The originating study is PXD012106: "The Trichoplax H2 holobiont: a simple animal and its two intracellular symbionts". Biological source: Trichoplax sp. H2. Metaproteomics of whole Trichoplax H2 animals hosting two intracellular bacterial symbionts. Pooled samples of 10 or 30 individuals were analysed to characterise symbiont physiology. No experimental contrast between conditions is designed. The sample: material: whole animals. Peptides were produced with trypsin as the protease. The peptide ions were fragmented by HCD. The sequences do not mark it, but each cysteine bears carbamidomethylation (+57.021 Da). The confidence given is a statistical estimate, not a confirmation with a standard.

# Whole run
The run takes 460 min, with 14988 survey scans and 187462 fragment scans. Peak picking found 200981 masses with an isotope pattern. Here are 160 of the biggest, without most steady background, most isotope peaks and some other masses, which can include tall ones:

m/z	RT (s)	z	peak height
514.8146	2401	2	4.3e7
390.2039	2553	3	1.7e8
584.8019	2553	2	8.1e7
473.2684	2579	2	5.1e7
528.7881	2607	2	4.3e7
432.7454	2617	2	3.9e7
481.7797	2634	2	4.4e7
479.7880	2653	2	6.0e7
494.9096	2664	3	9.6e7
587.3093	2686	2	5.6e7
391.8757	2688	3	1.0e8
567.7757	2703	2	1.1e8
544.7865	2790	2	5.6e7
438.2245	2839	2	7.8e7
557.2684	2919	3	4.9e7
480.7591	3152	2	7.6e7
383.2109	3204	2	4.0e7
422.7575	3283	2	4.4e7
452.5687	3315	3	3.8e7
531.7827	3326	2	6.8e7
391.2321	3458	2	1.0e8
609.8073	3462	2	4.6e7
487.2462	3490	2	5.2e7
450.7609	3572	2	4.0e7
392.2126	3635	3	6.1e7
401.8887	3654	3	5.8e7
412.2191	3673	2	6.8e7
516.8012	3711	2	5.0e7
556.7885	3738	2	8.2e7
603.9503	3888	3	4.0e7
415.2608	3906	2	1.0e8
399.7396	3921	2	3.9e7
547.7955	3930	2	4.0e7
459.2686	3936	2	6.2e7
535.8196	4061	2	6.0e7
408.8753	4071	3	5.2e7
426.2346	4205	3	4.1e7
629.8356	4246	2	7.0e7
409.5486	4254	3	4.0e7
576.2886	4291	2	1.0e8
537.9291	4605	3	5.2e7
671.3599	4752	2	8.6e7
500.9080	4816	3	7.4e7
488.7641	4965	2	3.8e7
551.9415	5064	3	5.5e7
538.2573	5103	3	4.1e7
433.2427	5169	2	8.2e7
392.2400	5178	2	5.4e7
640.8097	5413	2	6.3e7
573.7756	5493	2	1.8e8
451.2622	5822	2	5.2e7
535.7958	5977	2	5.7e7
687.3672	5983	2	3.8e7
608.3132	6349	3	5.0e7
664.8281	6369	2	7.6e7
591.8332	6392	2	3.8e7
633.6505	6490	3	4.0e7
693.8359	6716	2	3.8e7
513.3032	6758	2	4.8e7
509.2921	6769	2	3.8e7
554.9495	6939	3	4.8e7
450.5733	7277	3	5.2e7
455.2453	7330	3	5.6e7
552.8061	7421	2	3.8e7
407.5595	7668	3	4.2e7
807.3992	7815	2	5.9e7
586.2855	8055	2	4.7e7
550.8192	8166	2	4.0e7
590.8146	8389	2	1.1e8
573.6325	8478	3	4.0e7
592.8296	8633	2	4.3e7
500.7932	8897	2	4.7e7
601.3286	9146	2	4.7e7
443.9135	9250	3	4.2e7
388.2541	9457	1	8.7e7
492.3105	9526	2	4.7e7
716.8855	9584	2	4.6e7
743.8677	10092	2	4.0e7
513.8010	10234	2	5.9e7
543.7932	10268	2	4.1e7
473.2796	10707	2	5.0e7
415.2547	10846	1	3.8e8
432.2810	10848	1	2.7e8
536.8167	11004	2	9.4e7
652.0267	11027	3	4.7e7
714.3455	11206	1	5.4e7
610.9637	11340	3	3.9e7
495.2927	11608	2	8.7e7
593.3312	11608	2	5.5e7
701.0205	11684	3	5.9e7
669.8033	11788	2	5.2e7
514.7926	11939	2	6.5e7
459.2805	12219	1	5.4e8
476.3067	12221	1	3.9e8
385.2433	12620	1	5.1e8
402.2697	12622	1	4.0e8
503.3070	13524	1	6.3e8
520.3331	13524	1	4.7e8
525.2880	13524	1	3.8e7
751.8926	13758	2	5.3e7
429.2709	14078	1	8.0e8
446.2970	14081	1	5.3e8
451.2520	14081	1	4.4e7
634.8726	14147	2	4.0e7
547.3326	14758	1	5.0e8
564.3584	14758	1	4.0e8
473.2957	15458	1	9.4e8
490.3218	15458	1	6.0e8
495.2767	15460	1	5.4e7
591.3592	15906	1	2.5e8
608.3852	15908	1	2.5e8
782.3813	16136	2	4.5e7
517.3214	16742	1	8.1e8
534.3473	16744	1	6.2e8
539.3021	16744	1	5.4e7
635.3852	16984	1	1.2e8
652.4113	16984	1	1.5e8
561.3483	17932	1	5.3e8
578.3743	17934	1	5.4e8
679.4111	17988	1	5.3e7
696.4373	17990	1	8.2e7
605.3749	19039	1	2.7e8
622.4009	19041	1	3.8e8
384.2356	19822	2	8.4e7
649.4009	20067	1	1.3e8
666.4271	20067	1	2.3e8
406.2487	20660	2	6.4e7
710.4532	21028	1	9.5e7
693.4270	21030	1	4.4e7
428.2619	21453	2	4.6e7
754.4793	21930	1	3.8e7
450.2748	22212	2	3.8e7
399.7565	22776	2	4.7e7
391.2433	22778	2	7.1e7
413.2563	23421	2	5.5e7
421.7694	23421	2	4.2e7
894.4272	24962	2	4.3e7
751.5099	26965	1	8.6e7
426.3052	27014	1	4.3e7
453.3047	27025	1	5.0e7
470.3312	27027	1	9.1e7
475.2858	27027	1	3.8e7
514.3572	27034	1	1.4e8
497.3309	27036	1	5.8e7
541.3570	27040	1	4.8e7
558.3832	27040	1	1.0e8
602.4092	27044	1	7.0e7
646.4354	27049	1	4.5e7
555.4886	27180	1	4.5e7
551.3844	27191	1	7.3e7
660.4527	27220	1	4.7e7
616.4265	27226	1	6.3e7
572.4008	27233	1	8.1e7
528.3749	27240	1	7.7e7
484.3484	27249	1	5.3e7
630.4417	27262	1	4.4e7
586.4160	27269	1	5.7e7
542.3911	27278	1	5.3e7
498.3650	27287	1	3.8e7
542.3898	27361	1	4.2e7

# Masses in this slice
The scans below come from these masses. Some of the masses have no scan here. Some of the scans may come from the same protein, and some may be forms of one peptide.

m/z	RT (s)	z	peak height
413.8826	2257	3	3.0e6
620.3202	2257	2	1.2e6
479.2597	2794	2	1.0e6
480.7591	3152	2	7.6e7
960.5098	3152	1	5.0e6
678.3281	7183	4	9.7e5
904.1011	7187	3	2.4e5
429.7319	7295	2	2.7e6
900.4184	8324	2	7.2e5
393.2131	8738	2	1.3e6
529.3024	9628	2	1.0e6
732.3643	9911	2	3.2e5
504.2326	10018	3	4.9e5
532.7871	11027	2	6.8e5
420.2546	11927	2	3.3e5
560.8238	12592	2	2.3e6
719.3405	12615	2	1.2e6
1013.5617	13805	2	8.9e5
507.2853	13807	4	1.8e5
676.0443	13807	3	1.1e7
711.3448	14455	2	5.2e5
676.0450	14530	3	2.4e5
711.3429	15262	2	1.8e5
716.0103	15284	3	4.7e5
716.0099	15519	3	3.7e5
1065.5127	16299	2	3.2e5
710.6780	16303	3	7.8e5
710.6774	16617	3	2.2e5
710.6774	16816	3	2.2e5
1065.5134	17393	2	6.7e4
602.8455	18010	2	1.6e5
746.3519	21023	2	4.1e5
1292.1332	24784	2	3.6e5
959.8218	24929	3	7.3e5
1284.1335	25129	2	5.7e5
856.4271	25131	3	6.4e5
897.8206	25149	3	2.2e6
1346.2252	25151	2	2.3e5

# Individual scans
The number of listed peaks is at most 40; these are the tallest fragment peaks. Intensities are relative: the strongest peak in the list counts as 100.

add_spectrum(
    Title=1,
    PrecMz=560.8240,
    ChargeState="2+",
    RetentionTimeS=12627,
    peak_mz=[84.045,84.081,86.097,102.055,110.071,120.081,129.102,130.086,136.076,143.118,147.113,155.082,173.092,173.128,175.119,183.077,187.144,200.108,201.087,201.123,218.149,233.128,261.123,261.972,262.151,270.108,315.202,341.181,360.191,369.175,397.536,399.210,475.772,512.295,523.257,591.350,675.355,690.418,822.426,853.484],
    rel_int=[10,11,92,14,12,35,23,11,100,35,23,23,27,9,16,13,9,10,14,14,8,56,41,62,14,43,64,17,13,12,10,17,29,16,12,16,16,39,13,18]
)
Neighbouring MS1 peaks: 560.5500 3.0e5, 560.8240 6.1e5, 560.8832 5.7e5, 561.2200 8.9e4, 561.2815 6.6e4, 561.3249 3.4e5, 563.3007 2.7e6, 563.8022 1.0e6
Assignments: y1 147.113, y2 218.149, y3 315.202, y5 591.350, y6 690.418, y7 853.484, y8++ 475.772, y1-H2O 129.102, y1-NH3 130.086, y2-NH3 201.123, b6-H2O 675.355, a2 143.118, PY-CO internal 233.128, PY internal 261.123, PYV internal 360.191, PYVY internal 523.257, immonium K-NH3 84.081, immonium L/I 86.097, immonium Y 136.076
Leading candidate: GLPYVYIPAK
Match probability: 0.99
Protein: H/ACA ribonucleoprotein complex subunit 2 (TRIADDRAFT_7686, B3S3H1, Trichoplax adhaerens)

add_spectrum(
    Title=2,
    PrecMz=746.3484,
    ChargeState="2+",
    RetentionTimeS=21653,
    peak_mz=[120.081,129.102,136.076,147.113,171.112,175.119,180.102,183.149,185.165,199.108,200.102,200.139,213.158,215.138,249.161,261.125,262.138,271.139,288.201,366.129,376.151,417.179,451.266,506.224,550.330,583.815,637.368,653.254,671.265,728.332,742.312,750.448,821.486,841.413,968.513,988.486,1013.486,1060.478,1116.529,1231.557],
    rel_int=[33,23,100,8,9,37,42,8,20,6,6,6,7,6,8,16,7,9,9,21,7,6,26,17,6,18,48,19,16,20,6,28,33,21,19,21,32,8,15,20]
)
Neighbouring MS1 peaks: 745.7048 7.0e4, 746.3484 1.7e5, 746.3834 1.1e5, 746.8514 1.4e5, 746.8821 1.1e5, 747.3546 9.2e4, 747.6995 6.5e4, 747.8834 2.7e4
Assignments: y1 175.119, y6 728.332, y7 841.413, y8 988.486, y9 1116.529, y10 1231.557, b2 261.125, b3 376.151, immonium F 120.081
Leading candidate: IM[Oxidation]DQFLSGDFFR
Match probability: 0.99
Protein: Aminopeptidase (TRIADDRAFT_36517, B3S7T8, Trichoplax adhaerens)

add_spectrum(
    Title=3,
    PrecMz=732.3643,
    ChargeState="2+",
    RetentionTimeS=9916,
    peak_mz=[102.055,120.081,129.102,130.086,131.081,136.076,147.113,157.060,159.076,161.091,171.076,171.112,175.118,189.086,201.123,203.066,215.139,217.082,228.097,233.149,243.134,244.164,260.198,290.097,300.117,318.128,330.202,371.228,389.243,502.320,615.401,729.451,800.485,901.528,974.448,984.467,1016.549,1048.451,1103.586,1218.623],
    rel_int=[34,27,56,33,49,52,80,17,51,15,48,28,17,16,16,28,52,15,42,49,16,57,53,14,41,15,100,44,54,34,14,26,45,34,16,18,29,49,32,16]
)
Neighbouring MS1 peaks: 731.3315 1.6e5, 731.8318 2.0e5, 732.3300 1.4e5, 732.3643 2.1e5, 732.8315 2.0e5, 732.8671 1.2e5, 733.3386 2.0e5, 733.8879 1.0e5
Assignments: y1 147.113, y2 260.198, y3 389.243, y4 502.320, y5 615.401, y6 729.451, y7 800.485, y8 901.528, y9 1016.549, y10 1103.586, y11 1218.623, b2 159.076, y1-H2O 129.102, y1-NH3 130.086, y3-H2O 371.228, b3-H2O 228.097, a2 131.081, DT-CO internal 189.086, SD internal 203.066, IE-CO internal 215.139, DT internal 217.082, IE internal 243.134, SSD internal 290.097, immonium E 102.055
Leading candidate: ASSDSDTANLIELK
Match probability: 0.99
Protein: Major facilitator superfamily (MFS) profile domain-containing protein (TRIADDRAFT_58961, B3S457, Trichoplax adhaerens)

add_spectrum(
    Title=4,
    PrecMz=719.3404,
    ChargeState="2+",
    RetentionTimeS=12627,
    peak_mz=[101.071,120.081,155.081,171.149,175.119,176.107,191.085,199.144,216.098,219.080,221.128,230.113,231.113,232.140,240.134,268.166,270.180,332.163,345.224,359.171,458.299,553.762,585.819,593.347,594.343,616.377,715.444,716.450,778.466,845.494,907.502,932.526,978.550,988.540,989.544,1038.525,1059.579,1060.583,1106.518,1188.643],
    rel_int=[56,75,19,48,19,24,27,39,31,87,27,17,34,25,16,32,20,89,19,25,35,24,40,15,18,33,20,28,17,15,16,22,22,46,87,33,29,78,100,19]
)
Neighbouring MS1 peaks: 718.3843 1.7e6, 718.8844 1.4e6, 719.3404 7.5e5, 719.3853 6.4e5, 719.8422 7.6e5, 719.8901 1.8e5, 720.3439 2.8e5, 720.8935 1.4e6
Assignments: y4 458.299, y9 1106.518, y9++ 553.762, b2 219.080, b3 332.163, b2-CH4SO 155.081, b3-CH4SO 268.166, a2 191.085, immonium F 120.081
Leading candidate: M[Oxidation]ALPCFDEPTLK
Match probability: 0.90
Protein: Aminopeptidase (TRIADDRAFT_36517, B3S7T8, Trichoplax adhaerens)

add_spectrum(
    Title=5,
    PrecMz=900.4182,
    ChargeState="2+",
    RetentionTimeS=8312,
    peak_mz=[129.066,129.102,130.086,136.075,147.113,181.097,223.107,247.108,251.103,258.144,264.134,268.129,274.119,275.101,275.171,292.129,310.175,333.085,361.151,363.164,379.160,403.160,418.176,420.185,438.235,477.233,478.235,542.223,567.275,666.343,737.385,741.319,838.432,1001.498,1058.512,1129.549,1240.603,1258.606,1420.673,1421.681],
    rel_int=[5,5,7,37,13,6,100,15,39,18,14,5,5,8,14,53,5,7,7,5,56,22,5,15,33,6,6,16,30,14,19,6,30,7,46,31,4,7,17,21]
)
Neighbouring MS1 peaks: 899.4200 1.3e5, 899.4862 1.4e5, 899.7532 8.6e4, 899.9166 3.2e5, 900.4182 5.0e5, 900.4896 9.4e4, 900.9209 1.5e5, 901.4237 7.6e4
Assignments: y1 147.113, y2 275.171, y3 438.235, y4 567.275, y5 666.343, y6 737.385, y7 838.432, y8 1001.498, y9 1058.512, y10 1129.549, y12 1420.673, b2 251.103, b3 379.160, b4 542.223, b6 741.319, y1-H2O 129.102, y1-NH3 130.086, y2-NH3 258.144, b3-H2O 361.151, a2 223.107, AG internal 129.066, YQ-CO internal 264.134, YQ internal 292.129, YQA internal 363.164, QYQ internal 420.185, immonium Y 136.075, y12 isotope 1421.681
Leading candidate: SYQYQAGYTAVEYQK selected as M+1
Match probability: 0.99
Protein: Aminopeptidase (TRIADDRAFT_36517, B3S7T8, Trichoplax adhaerens)

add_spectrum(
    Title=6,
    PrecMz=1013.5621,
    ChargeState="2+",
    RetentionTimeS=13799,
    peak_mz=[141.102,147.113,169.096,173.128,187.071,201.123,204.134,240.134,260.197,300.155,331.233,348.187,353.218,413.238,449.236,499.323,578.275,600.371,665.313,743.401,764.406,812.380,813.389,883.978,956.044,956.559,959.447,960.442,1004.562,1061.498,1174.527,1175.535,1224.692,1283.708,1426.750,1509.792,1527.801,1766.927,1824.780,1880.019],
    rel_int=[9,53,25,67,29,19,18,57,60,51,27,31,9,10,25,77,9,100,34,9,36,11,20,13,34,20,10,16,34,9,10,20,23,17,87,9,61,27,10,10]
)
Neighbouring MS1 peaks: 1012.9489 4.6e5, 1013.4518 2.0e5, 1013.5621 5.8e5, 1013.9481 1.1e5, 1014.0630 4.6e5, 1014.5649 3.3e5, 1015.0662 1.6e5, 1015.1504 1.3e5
Assignments: y1 147.113, y2 260.197, y3 331.233, y5 499.323, y6 600.371, y13 1283.708, y19++ 956.044, b2 187.071, b3 300.155, b4 413.238, b7 743.401, b12 1224.692, b14 1426.750, b15 1527.801, b15++ 764.406, b18 1766.927, b19 1880.019, b15-H2O 1509.792, precursor-H2O++ 1004.562, PA-CO internal 141.102, PA internal 169.096, IS-CO internal 173.128, IS internal 201.123, PAA internal 240.134, PAAI internal 353.218
Leading candidate: DALISSRPISALSDTPAAIK
Match probability: 0.99
Protein: Aminopeptidase (TRIADDRAFT_36517, B3S7T8, Trichoplax adhaerens)

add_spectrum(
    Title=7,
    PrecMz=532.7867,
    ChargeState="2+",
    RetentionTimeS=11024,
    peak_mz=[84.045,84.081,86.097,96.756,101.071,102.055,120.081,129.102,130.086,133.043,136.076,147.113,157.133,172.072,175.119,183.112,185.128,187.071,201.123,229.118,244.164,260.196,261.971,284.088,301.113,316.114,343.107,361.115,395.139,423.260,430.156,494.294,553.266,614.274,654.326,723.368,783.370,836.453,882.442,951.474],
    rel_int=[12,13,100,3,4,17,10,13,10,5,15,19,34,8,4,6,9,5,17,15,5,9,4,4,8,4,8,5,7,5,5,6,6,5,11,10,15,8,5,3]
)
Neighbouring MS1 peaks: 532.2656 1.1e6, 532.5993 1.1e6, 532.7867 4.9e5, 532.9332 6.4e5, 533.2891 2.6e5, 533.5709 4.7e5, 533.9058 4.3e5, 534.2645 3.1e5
Assignments: y1 147.113, y5 553.266, y7 723.368, y8 836.453, y9 951.474, b2 229.118, y1-H2O 129.102, y1-NH3 130.086, b5-H2O 494.294, a2 201.123, immonium K-NH3 84.081, immonium L/I 86.097
Leading candidate: IDLGLSSMTK
Match probability: 0.99
Protein: H/ACA ribonucleoprotein complex subunit 2 (TRIADDRAFT_7686, B3S3H1, Trichoplax adhaerens)

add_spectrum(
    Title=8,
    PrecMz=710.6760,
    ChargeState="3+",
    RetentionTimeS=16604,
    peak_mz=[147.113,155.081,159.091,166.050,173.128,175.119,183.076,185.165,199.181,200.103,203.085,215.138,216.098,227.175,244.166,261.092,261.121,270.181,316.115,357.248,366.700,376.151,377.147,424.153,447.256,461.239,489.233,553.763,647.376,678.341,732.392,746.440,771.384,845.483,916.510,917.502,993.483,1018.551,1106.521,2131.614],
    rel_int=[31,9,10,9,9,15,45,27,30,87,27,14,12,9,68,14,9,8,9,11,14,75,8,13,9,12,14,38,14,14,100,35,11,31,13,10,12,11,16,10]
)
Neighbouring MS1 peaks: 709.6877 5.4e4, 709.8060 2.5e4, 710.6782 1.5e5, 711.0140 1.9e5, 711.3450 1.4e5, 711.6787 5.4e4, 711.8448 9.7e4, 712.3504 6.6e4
Assignments: y1 147.113, y2 244.166, y3 357.248, y6 732.392, y6++ 366.700, y7 845.483, y8 916.510, b2 200.103, b2-NH3 183.076, NT internal 216.098, ME internal 261.092, PY internal 261.121, PYD internal 376.151, MEY internal 424.153, LPYD internal 489.233
Leading candidate: AQMEYFNTQTALPYDLPK
Match probability: 0.90
Protein: Aminopeptidase (TRIADDRAFT_36517, B3S7T8, Trichoplax adhaerens)

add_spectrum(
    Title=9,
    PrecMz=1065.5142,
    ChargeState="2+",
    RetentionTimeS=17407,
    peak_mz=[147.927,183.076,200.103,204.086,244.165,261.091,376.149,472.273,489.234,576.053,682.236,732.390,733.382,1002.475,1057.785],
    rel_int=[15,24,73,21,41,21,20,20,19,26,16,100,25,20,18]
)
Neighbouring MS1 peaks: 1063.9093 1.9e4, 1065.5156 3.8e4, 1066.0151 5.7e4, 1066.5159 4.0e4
Same neutral mass as scan 8, at another charge, but 13 min later. The peaks in common include scan 8's b2, y2 and y6.
Assignments: y2 244.165, y4 472.273, y6 732.390, b2 200.103, b2-NH3 183.076, ME internal 261.091, PYD internal 376.149, LPYD internal 489.234
Leading candidate: AQMEYFNTQTALPYDLPK
Match probability: 0.60
Protein: Aminopeptidase (TRIADDRAFT_36517, B3S7T8, Trichoplax adhaerens), if the peptide is right

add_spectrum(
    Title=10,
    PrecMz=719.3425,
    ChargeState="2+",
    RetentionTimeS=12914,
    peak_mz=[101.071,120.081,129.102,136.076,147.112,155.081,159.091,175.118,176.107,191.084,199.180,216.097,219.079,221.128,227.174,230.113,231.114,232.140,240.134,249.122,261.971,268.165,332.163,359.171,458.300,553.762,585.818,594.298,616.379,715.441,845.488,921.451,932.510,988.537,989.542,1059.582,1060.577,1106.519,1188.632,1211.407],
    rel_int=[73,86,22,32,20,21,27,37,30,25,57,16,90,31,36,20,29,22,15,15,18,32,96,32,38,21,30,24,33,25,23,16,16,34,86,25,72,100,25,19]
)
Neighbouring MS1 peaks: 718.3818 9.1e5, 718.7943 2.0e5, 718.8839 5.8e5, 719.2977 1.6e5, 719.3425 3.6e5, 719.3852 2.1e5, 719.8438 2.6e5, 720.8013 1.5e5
The same precursor as scan 4, but 5 min later. The peaks in common include scan 4's b2, b3, y4, y9 and y9++.
Assignments: y1 147.112, y4 458.300, y9 1106.519, y9++ 553.762, b2 219.079, b3 332.163, y1-H2O 129.102, b2-CH4SO 155.081, b3-CH4SO 268.165, a2 191.084, immonium F 120.081
Leading candidate: M[Oxidation]ALPCFDEPTLK
Match probability: 0.90
Protein: Aminopeptidase (TRIADDRAFT_36517, B3S7T8, Trichoplax adhaerens)

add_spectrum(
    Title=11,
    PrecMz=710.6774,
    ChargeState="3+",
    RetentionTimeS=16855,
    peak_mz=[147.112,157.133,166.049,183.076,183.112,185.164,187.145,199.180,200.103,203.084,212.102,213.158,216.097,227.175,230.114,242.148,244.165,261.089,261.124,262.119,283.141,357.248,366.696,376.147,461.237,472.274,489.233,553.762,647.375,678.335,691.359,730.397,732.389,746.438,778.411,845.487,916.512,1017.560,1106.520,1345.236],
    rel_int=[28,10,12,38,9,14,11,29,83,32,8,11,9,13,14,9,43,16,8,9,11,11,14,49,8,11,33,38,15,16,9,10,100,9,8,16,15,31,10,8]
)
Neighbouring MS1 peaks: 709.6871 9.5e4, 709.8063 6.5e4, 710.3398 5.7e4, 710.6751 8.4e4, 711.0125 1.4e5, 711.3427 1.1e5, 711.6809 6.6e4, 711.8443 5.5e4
The same precursor as scan 8, but 4 min later. Recurring here: that scan's b2, y1, y2, y3, y6, y6++ and y8.
Assignments: y1 147.112, y2 244.165, y3 357.248, y4 472.274, y6 732.389, y6++ 366.696, y8 916.512, y9 1017.560, b2 200.103, b2-NH3 183.076, TQ-H2O internal 212.102, NT internal 216.097, TQ internal 230.114, ME internal 261.089, PY internal 261.124, FN internal 262.119, PYD internal 376.147, LPYD internal 489.233
Leading candidate: AQMEYFNTQTALPYDLPK
Match probability: 0.99
Protein: Aminopeptidase (TRIADDRAFT_36517, B3S7T8, Trichoplax adhaerens)

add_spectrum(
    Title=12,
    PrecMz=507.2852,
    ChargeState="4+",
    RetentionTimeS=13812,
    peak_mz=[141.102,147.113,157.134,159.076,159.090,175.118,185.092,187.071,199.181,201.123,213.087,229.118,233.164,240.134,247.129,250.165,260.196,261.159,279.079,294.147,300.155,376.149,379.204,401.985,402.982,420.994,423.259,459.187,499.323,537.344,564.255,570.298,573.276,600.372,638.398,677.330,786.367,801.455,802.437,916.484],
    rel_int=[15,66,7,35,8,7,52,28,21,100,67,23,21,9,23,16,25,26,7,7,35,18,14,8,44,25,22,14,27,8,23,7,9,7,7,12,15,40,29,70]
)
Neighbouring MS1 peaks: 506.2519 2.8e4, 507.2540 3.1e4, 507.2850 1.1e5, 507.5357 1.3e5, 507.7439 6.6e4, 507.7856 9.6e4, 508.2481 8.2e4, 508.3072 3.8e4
The same neutral mass as scan 6, at another charge and at about the same time. Shared peaks include scan 6's b2, b3, y1, y2, y5 and y6.
Assignments: y1 147.113, y2 260.196, y5 499.323, y5++ 250.165, y6 600.372, y8 802.437, b2 187.071, b3 300.155, a2 159.076, PAA internal 240.134
Leading candidate: DALISSRPISALSDTPAAIK
Match probability: 0.90
Protein: Aminopeptidase (TRIADDRAFT_36517, B3S7T8, Trichoplax adhaerens)

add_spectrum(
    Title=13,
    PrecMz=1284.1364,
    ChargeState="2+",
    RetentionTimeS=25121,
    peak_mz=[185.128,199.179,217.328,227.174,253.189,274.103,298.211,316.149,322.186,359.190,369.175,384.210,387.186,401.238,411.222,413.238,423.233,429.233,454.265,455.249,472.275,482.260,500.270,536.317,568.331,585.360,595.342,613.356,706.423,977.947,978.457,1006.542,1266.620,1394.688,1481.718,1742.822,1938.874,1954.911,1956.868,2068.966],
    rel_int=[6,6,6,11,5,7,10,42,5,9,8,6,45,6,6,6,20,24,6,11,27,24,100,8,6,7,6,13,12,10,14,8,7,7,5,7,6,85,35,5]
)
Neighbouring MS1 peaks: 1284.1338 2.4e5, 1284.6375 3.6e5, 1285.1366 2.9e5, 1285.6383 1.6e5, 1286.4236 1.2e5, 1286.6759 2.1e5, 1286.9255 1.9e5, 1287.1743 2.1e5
Assignments: y2 322.186, y3 423.233, y4 536.317, y6 706.423, y8 1006.542, y10 1266.620, y12 1394.688, y13 1481.718, y15 1742.822, y17 1954.911, y17++ 977.947, b3 316.149, b4 429.233, b5 500.270, b6 613.356, b4-H2O 411.222, b5-H2O 482.260, b6-H2O 595.342, a4 401.238, a5 472.275, a6 585.360, IA internal 185.128, LI-CO internal 199.179, LI internal 227.174, LIA internal 298.211, DLIA internal 413.238, y17++ isotope 978.457
Leading candidate: SDLIAIPDFNSGAMENWGLITFR
Match probability: 0.99
Protein: Aminopeptidase (TRIADDRAFT_36517, B3S7T8, Trichoplax adhaerens)

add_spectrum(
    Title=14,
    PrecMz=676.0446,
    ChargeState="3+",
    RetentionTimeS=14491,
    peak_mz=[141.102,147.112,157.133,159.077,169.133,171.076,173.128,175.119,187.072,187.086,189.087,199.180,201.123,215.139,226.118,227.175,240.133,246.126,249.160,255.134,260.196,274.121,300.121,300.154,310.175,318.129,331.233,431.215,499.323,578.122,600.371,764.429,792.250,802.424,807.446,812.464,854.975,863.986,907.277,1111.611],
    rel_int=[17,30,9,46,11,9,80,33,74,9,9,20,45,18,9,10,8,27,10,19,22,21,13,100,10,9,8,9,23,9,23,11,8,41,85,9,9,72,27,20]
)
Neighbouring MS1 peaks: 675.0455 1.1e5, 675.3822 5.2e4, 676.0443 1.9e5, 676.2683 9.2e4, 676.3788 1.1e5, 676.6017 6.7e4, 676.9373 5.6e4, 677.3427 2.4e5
The same neutral mass as scan 12, at another charge, but 11 min later. The peaks in common include scan 12's b2, b3, y1, y2, y5, y6 and y8.
Assignments: y1 147.112, y2 260.196, y3 331.233, y5 499.323, y6 600.371, y8 802.424, y16++ 807.446, y17++ 863.986, b2 187.072, b3 300.154, b11 1111.611, y17-H2O++ 854.975, a2 159.077, IS-CO internal 173.128, LI-CO internal 199.180, IS internal 201.123, LI internal 227.175, PAA internal 240.133
Leading candidate: DALISSRPISALSDTPAAIK
Match probability: 0.99
Protein: Aminopeptidase (TRIADDRAFT_36517, B3S7T8, Trichoplax adhaerens)

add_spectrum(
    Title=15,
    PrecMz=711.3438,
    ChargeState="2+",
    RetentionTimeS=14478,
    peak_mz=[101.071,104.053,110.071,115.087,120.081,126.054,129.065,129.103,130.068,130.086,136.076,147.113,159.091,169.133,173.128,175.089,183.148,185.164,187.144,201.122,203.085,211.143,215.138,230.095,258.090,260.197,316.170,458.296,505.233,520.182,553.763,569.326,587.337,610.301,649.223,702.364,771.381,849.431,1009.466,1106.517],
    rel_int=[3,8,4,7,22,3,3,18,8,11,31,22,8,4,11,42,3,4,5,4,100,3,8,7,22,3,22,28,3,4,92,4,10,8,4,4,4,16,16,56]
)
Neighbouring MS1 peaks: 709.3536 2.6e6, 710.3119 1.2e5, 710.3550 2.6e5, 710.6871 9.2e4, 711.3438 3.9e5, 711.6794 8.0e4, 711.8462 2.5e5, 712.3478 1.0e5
Compared with scan 4, this peptide measures about 15.99 Da lighter. Shared peaks include that scan's y4, y9 and y9++. Shifted by that mass: scan 4's b2 to 203.085, b3 to 316.170.
Assignments: y1 147.113, y2 260.197, y4 458.296, y5 587.337, y6 702.364, y7 849.431, y8 1009.466, y8++ 505.233, y9 1106.517, y9++ 553.763, y10++ 610.301, b2 203.085, b3 316.170, y1-H2O 129.103, y1-NH3 130.086, y5-H2O 569.326, a2 175.089, LP-CO internal 183.148, TL-CO internal 187.144, LP internal 211.143, TL internal 215.138, PC-CO internal 230.095, PC internal 258.090, PCFD internal 520.182, PCFDE internal 649.223, immonium M 104.053, immonium F 120.081
Leading candidate: MALPCFDEPTLK
Match probability: 0.99
Protein: Aminopeptidase (TRIADDRAFT_36517, B3S7T8, Trichoplax adhaerens)

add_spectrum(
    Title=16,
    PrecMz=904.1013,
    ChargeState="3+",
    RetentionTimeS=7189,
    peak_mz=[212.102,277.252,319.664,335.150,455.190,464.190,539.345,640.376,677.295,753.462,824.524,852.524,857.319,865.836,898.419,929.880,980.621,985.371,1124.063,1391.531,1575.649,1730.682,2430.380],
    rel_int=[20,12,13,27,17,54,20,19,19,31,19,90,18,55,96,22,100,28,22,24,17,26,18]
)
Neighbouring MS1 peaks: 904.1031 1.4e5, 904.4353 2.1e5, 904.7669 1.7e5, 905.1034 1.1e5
Assignments: y2 335.150, y3 464.190, y7 985.371, y10 1391.531, y13 1730.682, y13++ 865.836, y14++ 929.880, b6 640.376, b7 753.462, b8 852.524, b9 980.621, b10++ 539.345, b19++ 1124.063, y13-NH3++ 857.319, precursor-NH3+++ 898.419, PN internal 212.102, PNQD internal 455.190
Leading candidate: RPTSVVLVKPNQDYQENYDECR
Match probability: 0.90
Protein: H/ACA ribonucleoprotein complex subunit 2 (TRIADDRAFT_7686, B3S3H1, Trichoplax adhaerens)

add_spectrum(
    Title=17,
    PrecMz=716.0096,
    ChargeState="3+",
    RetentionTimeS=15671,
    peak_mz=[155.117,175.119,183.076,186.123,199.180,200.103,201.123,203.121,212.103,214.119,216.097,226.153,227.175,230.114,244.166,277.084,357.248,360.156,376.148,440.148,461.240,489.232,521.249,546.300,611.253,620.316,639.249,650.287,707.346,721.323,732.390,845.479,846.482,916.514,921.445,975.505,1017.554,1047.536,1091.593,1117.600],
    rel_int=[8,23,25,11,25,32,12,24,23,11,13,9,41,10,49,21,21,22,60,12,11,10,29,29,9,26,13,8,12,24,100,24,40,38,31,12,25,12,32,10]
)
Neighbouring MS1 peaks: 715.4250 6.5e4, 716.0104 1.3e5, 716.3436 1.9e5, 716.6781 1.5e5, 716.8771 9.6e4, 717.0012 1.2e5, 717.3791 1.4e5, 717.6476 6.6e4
Against scan 11, the neutral mass is about 16.00 Da heavier. The peaks in common include that scan's b2, y2, y3, y6, y8 and y9.
Assignments: y2 244.166, y3 357.248, y6 732.390, y7 845.479, y8 916.514, y9 1017.554, b2 200.103, b5 639.249, y2-H2O 226.153, b2-NH3 183.076, a5 611.253, PYD internal 376.148, M[Oxidation]EY internal 440.148, LPYD internal 489.232
Leading candidate: AQM[Oxidation]EYFNTQTALPYDLPK
Match probability: 0.90
Protein: Aminopeptidase (TRIADDRAFT_36517, B3S7T8, Trichoplax adhaerens)
Further peaks fit a co-eluting peptide: SDIGDVILVGGMTR (2+), giving y1 175.119, y5 521.249, y6 620.316, y8 846.482, y11 1117.600

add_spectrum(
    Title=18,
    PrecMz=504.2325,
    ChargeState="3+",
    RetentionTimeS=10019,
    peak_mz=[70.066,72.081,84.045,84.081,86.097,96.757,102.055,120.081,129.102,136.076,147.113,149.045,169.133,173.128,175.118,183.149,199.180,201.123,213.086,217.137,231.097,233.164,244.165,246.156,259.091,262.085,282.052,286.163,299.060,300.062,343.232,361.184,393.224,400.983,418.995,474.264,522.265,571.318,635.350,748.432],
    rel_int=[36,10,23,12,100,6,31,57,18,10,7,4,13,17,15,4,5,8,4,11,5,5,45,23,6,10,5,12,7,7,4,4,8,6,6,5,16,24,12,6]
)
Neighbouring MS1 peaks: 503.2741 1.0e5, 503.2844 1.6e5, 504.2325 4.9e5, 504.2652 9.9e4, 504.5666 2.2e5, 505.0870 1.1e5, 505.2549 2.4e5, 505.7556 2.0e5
Assignments: y1 175.118, y2 246.156, y3 361.184, y4 474.264, y5 571.318, y5++ 286.163, b2 262.085, VT-CO internal 173.128, VT internal 201.123, immonium P 70.066, immonium V 72.081, immonium E-H2O 84.045, immonium L/I 86.097, immonium E 102.055, immonium F 120.081
Leading candidate: NM[Oxidation]VTSDFEPLDAR
Match probability: 0.99
Protein: Aminopeptidase (TRIADDRAFT_36517, B3S7T8, Trichoplax adhaerens)

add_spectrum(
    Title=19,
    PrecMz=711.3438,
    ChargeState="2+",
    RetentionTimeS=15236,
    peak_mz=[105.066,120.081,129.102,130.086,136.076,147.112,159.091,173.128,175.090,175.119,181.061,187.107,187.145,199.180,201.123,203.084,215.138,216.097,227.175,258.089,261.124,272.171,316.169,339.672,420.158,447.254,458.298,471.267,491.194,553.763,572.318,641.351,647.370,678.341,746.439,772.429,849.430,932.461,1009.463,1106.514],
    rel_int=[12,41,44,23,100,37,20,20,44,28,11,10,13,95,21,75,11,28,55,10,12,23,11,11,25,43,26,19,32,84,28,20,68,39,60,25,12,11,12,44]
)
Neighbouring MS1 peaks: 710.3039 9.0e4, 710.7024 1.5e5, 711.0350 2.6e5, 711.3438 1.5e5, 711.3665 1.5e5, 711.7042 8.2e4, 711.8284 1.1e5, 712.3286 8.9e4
Same precursor as scan 15, but 13 min later. Recurring here: that scan's b2, b3, y1, y4, y7, y8, y9 and y9++.
Assignments: y1 147.112, y4 458.298, y7 849.430, y8 1009.463, y9 1106.514, y9++ 553.763, b2 203.084, b3 316.169, y1-H2O 129.102, y1-NH3 130.086, a2 175.090, immonium F 120.081
Leading candidate: MALPCFDEPTLK
Match probability: 0.99
Protein: Aminopeptidase (TRIADDRAFT_36517, B3S7T8, Trichoplax adhaerens)
Further peaks fit a co-eluting peptide: LIVEDAVNDDNSVVSLTQAK (3+), giving b2 227.175, y4 447.254, b6 641.351, y6 647.370, y7 746.439

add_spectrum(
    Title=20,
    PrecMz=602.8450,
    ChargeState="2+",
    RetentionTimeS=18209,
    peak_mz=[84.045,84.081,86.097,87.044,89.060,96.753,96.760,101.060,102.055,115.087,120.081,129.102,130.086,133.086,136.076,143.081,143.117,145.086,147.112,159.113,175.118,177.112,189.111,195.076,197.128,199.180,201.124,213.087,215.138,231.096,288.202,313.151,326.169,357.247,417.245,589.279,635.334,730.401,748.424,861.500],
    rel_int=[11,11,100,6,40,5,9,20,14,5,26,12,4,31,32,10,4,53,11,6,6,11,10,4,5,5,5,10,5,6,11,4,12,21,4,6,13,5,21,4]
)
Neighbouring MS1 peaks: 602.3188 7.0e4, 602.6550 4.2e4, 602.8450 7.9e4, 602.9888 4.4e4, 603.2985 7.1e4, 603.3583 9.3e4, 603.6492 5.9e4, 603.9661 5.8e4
Assignments: y1 147.112, y3 357.247, y5 635.334, y6 748.424, y7 861.500, b2 231.096, y1-H2O 129.102, y1-NH3 130.086, y6-H2O 730.401, b2-H2O 213.087, b3-H2O 326.169, a1 102.055, TL-H2O internal 197.128, TL internal 215.138, immonium E-H2O 84.045, immonium K-NH3 84.081, immonium L/I 86.097, immonium Y 136.076
Leading candidate: ETLLLYDPLK
Match probability: 0.99
Protein: Aminopeptidase (TRIADDRAFT_36517, B3S7T8, Trichoplax adhaerens)

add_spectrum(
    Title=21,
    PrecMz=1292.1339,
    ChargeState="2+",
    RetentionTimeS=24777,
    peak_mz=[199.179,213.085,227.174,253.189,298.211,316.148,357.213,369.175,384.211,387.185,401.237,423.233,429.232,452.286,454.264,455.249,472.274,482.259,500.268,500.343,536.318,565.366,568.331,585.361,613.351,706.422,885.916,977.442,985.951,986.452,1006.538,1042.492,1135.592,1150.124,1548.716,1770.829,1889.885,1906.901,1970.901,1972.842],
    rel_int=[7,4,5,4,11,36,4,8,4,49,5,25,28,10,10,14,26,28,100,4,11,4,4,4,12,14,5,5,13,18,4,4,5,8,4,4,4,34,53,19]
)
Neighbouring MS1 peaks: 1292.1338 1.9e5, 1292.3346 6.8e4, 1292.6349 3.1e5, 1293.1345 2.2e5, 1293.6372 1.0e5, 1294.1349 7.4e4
Relative to scan 13, the neutral mass is about 15.99 Da heavier. The peaks in common include that scan's b3, b4, b5, b6, y3, y4, y6 and y8. Moved by the same mass, divided by the ion's charge: that scan's y17 to 1970.901, y17++ to 985.951.
Assignments: y3 423.233, y4 536.318, y6 706.422, y8 1006.538, y9 1135.592, y17 1970.901, y17++ 985.951, y18++ 1042.492, b3 316.148, b4 429.232, b5 500.268, b6 613.351, y17-CH4SO 1906.901, y17-NH3++ 977.442, b5-H2O 482.259, a4 401.237, a5 472.274, a6 585.361, LI-CO internal 199.179, PD internal 213.085, LI internal 227.174, LIA internal 298.211, y17++ isotope 986.452
Leading candidate: SDLIAIPDFNSGAM[Oxidation]ENWGLITFR
Match probability: 0.90
Protein: Aminopeptidase (TRIADDRAFT_36517, B3S7T8, Trichoplax adhaerens)

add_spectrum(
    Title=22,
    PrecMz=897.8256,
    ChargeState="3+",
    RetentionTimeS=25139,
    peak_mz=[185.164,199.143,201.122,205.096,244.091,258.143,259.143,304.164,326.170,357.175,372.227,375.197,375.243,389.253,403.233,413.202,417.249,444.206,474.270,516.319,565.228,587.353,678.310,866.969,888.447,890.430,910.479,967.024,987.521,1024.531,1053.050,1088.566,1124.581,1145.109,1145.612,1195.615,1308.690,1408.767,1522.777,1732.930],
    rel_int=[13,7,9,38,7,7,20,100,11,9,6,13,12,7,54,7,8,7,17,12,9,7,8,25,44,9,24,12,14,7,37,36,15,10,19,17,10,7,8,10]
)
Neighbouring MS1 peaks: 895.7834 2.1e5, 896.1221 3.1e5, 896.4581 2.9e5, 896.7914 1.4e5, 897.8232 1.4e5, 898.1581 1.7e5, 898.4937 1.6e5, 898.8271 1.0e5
Assignments: y4 565.228, y5 678.310, y7 888.447, y8 987.521, y9 1124.581, y10 1195.615, y11 1308.690, y13 1522.777, y15 1732.930, y15++ 866.969, y16++ 910.479, y17++ 967.024, y18++ 1024.531, y19++ 1053.050, y20++ 1088.566, y21++ 1145.109, b2 205.096, b3 304.164, b4 403.233, b5 516.319, b6 587.353, y2-H2O 258.143, VV internal 199.143, IS internal 201.122, AGD internal 244.091, PID internal 326.170, IAGD internal 357.175, DISP internal 413.202, y21++ isotope 1145.612
Leading candidate: GFVVIAGDISPIDVIAHVPILCEEK
Match probability: 0.90
Protein: H/ACA ribonucleoprotein complex subunit 2 (TRIADDRAFT_7686, B3S3H1, Trichoplax adhaerens)

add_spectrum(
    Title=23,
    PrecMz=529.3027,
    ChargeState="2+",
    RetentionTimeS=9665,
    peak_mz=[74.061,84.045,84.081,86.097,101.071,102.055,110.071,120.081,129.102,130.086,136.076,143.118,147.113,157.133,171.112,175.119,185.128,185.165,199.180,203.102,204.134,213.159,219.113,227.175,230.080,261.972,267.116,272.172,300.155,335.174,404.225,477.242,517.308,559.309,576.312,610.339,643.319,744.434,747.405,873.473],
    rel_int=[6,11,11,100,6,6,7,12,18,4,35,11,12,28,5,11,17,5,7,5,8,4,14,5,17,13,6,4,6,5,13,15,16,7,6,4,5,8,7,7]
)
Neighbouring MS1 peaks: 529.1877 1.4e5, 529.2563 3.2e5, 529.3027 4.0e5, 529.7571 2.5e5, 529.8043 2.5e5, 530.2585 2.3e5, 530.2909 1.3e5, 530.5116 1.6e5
Assignments: y1 175.119, y4 404.225, y5 517.308, y7 744.434, y8 873.473, b2 185.128, a2 157.133, LI-CO internal 199.180, LI internal 227.175, immonium E-H2O 84.045, immonium L/I 86.097, immonium E 102.055
Leading candidate: ALENLIASAR
Match probability: 0.99
Protein: Uncharacterized protein (TRIADDRAFT_54551, B3RSC6, Trichoplax adhaerens)

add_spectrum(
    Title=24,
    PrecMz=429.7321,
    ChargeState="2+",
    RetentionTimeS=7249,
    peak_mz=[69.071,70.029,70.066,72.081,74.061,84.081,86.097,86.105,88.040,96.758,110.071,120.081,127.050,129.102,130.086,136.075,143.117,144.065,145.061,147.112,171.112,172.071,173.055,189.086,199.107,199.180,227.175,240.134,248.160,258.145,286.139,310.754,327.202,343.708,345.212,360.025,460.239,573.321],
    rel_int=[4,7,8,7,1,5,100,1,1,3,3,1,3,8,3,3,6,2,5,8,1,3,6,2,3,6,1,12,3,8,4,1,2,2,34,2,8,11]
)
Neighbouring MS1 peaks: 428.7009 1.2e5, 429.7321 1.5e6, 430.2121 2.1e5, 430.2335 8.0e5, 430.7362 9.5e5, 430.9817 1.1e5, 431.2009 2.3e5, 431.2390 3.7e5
Assignments: nothing assigned
Leading candidate: no confident match

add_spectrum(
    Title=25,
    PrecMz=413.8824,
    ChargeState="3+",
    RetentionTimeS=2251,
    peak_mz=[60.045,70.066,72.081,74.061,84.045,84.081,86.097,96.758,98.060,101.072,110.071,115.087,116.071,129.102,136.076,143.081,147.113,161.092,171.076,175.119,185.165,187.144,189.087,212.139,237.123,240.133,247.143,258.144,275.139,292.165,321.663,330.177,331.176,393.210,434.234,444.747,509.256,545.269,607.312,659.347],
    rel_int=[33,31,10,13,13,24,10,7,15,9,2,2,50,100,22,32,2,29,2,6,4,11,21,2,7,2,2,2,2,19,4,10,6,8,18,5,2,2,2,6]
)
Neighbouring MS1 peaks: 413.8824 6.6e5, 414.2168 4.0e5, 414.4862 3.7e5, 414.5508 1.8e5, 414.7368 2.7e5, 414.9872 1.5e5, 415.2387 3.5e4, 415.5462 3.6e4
Assignments: y1 175.119, y4 434.234, y6 659.347, y6++ 330.177, y8++ 444.747, b2 189.087, y5-NH3 545.269, y6-NH3++ 321.663, b2-H2O 171.076, a1 60.045, a2 161.092, TYK internal 393.210, immonium P 70.066, immonium T 74.061, immonium Q-NH3 84.045, immonium K-NH3 84.081, immonium Q 101.072, immonium Y 136.076
Leading candidate: STYKTPQGTTR
Match probability: 0.99
Protein: Aminopeptidase (TRIADDRAFT_36517, B3S7T8, Trichoplax adhaerens)

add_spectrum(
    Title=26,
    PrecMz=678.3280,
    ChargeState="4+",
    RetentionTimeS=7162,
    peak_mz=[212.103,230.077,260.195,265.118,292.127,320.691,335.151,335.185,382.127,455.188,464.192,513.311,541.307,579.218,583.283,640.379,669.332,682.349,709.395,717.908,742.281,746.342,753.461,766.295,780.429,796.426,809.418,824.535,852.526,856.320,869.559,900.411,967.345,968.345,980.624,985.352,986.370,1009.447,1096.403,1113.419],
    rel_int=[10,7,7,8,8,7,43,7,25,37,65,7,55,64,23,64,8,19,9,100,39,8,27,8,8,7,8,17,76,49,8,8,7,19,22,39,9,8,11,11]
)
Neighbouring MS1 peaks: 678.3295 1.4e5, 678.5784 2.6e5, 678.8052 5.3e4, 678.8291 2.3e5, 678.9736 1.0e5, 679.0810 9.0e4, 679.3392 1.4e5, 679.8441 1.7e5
Same neutral mass as scan 16, in a different charge state and at about the same time. The peaks in common include that scan's b6, b7, b8, b9, y2, y3 and y7.
Assignments: y2 335.151, y3 464.192, y4 579.218, y5 742.281, y6 856.320, y7 985.352, y8 1113.419, b5 541.307, b6 640.379, b6++ 320.691, b7 753.461, b8 852.526, b9 980.624, b13++ 717.908, y7-H2O 967.345, y7-NH3 968.345, y8-NH3 1096.403, b13-NH3++ 709.395, a5 513.311, a8 824.535, PN internal 212.103, YQ internal 292.127, PNQD internal 455.188
Leading candidate: RPTSVVLVKPNQDYQENYDECR
Match probability: 0.99
Protein: H/ACA ribonucleoprotein complex subunit 2 (TRIADDRAFT_7686, B3S3H1, Trichoplax adhaerens)

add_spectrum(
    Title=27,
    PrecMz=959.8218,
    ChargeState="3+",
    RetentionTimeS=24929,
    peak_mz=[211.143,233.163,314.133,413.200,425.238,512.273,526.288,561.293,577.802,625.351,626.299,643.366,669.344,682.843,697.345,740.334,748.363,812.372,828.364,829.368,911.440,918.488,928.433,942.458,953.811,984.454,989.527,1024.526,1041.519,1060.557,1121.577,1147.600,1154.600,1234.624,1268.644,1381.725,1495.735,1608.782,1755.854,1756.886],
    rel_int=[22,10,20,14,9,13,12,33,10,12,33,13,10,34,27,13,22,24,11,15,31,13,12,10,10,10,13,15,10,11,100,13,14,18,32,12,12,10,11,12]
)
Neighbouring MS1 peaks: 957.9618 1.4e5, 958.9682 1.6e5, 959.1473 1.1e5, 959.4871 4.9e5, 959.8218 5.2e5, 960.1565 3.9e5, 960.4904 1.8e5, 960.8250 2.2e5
Assignments: y7 697.345, y8 812.372, y9 911.440, y10 1024.526, y11 1121.577, y11++ 561.293, y12 1268.644, y13 1381.725, b2 211.143, b5 526.288, b6 625.351, b11++ 626.299, b12++ 682.843, b13++ 748.363, b14 1608.782, b15 1755.854, precursor-NH3+++ 953.811, PTD internal 314.133, PTDV internal 413.200, PLVD internal 425.238, PDHYNL internal 740.334
Leading candidate: LPTDVVPDHYNLMLFPLVDGSTFTGK selected as M+1
Match probability: 0.90
Protein: Aminopeptidase (TRIADDRAFT_36517, B3S7T8, Trichoplax adhaerens)

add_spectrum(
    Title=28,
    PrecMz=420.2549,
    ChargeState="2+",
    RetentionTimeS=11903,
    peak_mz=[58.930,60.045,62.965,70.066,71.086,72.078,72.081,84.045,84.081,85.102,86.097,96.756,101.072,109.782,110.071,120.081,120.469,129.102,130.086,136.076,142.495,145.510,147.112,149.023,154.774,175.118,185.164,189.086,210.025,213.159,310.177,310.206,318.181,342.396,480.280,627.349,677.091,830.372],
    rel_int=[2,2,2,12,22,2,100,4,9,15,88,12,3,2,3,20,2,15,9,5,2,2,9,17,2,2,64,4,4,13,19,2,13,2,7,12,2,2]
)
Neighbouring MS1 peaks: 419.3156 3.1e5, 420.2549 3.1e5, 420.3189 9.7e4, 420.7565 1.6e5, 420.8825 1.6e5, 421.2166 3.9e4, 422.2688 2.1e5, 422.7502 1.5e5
Assignments: y1 147.112, y2 310.177, y4 480.280, y5 627.349, b2 213.159, y1-H2O 129.102, y1-NH3 130.086, a2 185.164, LFG internal 318.181, immonium V 72.081, immonium K-NH3 84.081, immonium L/I 86.097, immonium F 120.081, immonium Y 136.076
Leading candidate: VLFGLYK
Match probability: 0.95
Protein: Aminopeptidase (TRIADDRAFT_36517, B3S7T8, Trichoplax adhaerens)

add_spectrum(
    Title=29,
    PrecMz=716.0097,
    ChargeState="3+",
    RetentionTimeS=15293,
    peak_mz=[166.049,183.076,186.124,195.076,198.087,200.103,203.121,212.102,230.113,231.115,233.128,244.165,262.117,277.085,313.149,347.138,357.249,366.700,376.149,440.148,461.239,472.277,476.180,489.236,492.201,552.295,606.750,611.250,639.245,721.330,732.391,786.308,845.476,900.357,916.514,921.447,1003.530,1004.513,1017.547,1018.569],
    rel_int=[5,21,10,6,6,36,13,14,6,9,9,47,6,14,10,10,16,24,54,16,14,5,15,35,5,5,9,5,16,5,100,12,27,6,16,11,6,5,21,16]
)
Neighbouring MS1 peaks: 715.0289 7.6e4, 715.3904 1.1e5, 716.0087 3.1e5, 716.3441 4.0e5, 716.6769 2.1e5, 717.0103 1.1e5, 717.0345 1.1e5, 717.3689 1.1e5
The same precursor as scan 17, but 6 min earlier. Shared peaks include that scan's b2, b5, y2, y3, y6, y7 and y8.
Assignments: y2 244.165, y3 357.249, y4 472.277, y6 732.391, y6++ 366.700, y7 845.476, y8 916.514, b2 200.103, b3 347.138, b4 476.180, b5 639.245, b6 786.308, b7 900.357, b2-NH3 183.076, a5 611.250, TQ-H2O internal 212.102, TQ internal 230.113, FN internal 262.117, M[Oxidation]E internal 277.085, PYD internal 376.149, M[Oxidation]EY internal 440.148, LPYD internal 489.236
Leading candidate: AQM[Oxidation]EYFNTQTALPYDLPK
Match probability: 0.99
Protein: Aminopeptidase (TRIADDRAFT_36517, B3S7T8, Trichoplax adhaerens)

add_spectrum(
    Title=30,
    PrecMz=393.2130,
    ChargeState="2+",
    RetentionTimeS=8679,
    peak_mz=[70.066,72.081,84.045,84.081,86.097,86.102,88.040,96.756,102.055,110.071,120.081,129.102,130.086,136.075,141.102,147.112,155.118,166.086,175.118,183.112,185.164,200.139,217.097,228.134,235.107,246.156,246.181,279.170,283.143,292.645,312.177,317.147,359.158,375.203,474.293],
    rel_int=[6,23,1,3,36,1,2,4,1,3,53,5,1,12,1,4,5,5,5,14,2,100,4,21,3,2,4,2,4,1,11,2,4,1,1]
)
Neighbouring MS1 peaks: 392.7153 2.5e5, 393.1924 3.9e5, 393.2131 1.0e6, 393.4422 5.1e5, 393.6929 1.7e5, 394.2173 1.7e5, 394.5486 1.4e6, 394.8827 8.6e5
Assignments: nothing assigned
Leading candidate: none found

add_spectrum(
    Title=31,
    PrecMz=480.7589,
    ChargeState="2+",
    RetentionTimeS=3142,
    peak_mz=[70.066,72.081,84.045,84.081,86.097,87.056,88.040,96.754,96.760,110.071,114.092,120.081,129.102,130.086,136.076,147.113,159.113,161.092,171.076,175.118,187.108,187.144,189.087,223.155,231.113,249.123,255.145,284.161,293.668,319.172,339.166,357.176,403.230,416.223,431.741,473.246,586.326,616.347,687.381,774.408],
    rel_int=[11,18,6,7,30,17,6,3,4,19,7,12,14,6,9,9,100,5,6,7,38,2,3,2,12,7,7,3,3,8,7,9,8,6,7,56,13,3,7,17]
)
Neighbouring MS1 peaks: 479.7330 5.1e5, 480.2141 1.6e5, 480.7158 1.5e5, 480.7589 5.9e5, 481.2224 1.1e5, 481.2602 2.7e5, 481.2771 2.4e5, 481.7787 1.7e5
Assignments: y1 175.118, y4 416.223, y5 473.246, y6 586.326, y6++ 293.668, y7 687.381, y8 774.408, b2 187.108, y2-NH3 255.145, b4-H2O 357.176, a2 159.113, ST-CO internal 161.092, ST-H2O internal 171.076, ST internal 189.087, immonium P 70.066, immonium V 72.081, immonium L/I 86.097
Leading candidate: SVSTIGGSPR
Match probability: 0.99
Protein: Aminopeptidase (TRIADDRAFT_36517, B3S7T8, Trichoplax adhaerens)

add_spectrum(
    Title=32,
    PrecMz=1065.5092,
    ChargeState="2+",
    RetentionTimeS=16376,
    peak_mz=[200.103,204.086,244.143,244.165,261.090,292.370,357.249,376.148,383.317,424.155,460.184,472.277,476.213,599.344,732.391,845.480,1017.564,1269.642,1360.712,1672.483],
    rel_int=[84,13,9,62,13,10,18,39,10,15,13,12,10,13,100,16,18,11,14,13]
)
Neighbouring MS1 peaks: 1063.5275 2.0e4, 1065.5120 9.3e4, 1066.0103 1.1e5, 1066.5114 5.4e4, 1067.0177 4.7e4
The same neutral mass as scan 8, in a different charge state, but 4 min earlier. The peaks in common include that scan's b2, y2, y3, y6 and y7.
Assignments: y2 244.165, y3 357.249, y4 472.277, y6 732.391, y7 845.480, y9 1017.564, y12 1360.712, b2 200.103, b4 460.184, ME internal 261.090, PYD internal 376.148, MEY internal 424.155
Leading candidate: AQMEYFNTQTALPYDLPK
Match probability: 0.99
Protein: Aminopeptidase (TRIADDRAFT_36517, B3S7T8, Trichoplax adhaerens)

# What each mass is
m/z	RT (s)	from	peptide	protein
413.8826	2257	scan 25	STYKTPQGTTR	Aminopeptidase (B3S7T8)
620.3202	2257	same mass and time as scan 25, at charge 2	STYKTPQGTTR	Aminopeptidase (B3S7T8)
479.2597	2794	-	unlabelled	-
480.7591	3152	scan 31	SVSTIGGSPR	Aminopeptidase (B3S7T8)
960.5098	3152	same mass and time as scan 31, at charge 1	SVSTIGGSPR	Aminopeptidase (B3S7T8)
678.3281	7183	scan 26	RPTSVVLVKPNQDYQENYDECR	H/ACA ribonucleoprotein complex subunit 2 (B3S3H1)
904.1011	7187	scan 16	RPTSVVLVKPNQDYQENYDECR	H/ACA ribonucleoprotein complex subunit 2 (B3S3H1)
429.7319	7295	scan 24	unlabelled	-
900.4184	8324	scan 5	SYQYQAGYTAVEYQK selected as M+1	Aminopeptidase (B3S7T8)
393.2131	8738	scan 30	unlabelled	-
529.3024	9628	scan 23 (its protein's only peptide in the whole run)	ALENLIASAR	Uncharacterized protein (B3RSC6) (rests on one peptide)
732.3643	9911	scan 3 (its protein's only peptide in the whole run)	ASSDSDTANLIELK	Major facilitator superfamily (MFS) profile domain-containing protein (B3S457) (rests on one peptide)
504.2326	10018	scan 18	NM[Oxidation]VTSDFEPLDAR	Aminopeptidase (B3S7T8)
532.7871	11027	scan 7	IDLGLSSMTK	H/ACA ribonucleoprotein complex subunit 2 (B3S3H1)
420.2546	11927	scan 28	VLFGLYK	Aminopeptidase (B3S7T8)
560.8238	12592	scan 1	GLPYVYIPAK	H/ACA ribonucleoprotein complex subunit 2 (B3S3H1)
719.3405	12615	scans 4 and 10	M[Oxidation]ALPCFDEPTLK	Aminopeptidase (B3S7T8)
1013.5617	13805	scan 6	DALISSRPISALSDTPAAIK	Aminopeptidase (B3S7T8)
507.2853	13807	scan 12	DALISSRPISALSDTPAAIK	Aminopeptidase (B3S7T8)
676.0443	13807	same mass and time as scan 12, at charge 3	DALISSRPISALSDTPAAIK	Aminopeptidase (B3S7T8)
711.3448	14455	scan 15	MALPCFDEPTLK	Aminopeptidase (B3S7T8)
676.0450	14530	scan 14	DALISSRPISALSDTPAAIK	Aminopeptidase (B3S7T8)
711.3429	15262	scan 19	MALPCFDEPTLK	Aminopeptidase (B3S7T8)
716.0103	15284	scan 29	AQM[Oxidation]EYFNTQTALPYDLPK	Aminopeptidase (B3S7T8)
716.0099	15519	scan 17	AQM[Oxidation]EYFNTQTALPYDLPK	Aminopeptidase (B3S7T8)
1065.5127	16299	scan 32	AQMEYFNTQTALPYDLPK	Aminopeptidase (B3S7T8)
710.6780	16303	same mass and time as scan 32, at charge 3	AQMEYFNTQTALPYDLPK	Aminopeptidase (B3S7T8)
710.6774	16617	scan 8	AQMEYFNTQTALPYDLPK	Aminopeptidase (B3S7T8)
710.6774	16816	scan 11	AQMEYFNTQTALPYDLPK	Aminopeptidase (B3S7T8)
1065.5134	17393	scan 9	AQMEYFNTQTALPYDLPK (uncertain)	Aminopeptidase (B3S7T8), if the peptide is right
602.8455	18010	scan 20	ETLLLYDPLK	Aminopeptidase (B3S7T8)
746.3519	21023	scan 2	IM[Oxidation]DQFLSGDFFR	Aminopeptidase (B3S7T8)
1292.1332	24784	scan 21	SDLIAIPDFNSGAM[Oxidation]ENWGLITFR	Aminopeptidase (B3S7T8)
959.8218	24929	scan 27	LPTDVVPDHYNLMLFPLVDGSTFTGK selected as M+1	Aminopeptidase (B3S7T8)
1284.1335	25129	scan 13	SDLIAIPDFNSGAMENWGLITFR	Aminopeptidase (B3S7T8)
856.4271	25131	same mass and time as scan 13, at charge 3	SDLIAIPDFNSGAMENWGLITFR	Aminopeptidase (B3S7T8)
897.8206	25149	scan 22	GFVVIAGDISPIDVIAHVPILCEEK	H/ACA ribonucleoprotein complex subunit 2 (B3S3H1)
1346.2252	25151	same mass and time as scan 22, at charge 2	GFVVIAGDISPIDVIAHVPILCEEK	H/ACA ribonucleoprotein complex subunit 2 (B3S3H1)

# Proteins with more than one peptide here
- Scans 1, 7, 16, 22 and 26: 4 peptides of H/ACA ribonucleoprotein complex subunit 2 (TRIADDRAFT_7686, B3S3H1, Trichoplax adhaerens). These scans cover residues 59-125 of its 131 residues.
- Scans 2, 4, 5, 6, 8, 10, 11, 12, 13, 14, 15, 17, 18, 19, 20, 21, 25, 27, 28, 29, 31 and 32: 12 peptides of Aminopeptidase (TRIADDRAFT_36517, B3S7T8, Trichoplax adhaerens). These scans cover residues 5-30, 57-66, 109-151, 176-190, 243-293, 351-362 and 367-386 of its 874 residues. Scan 9 may belong here too.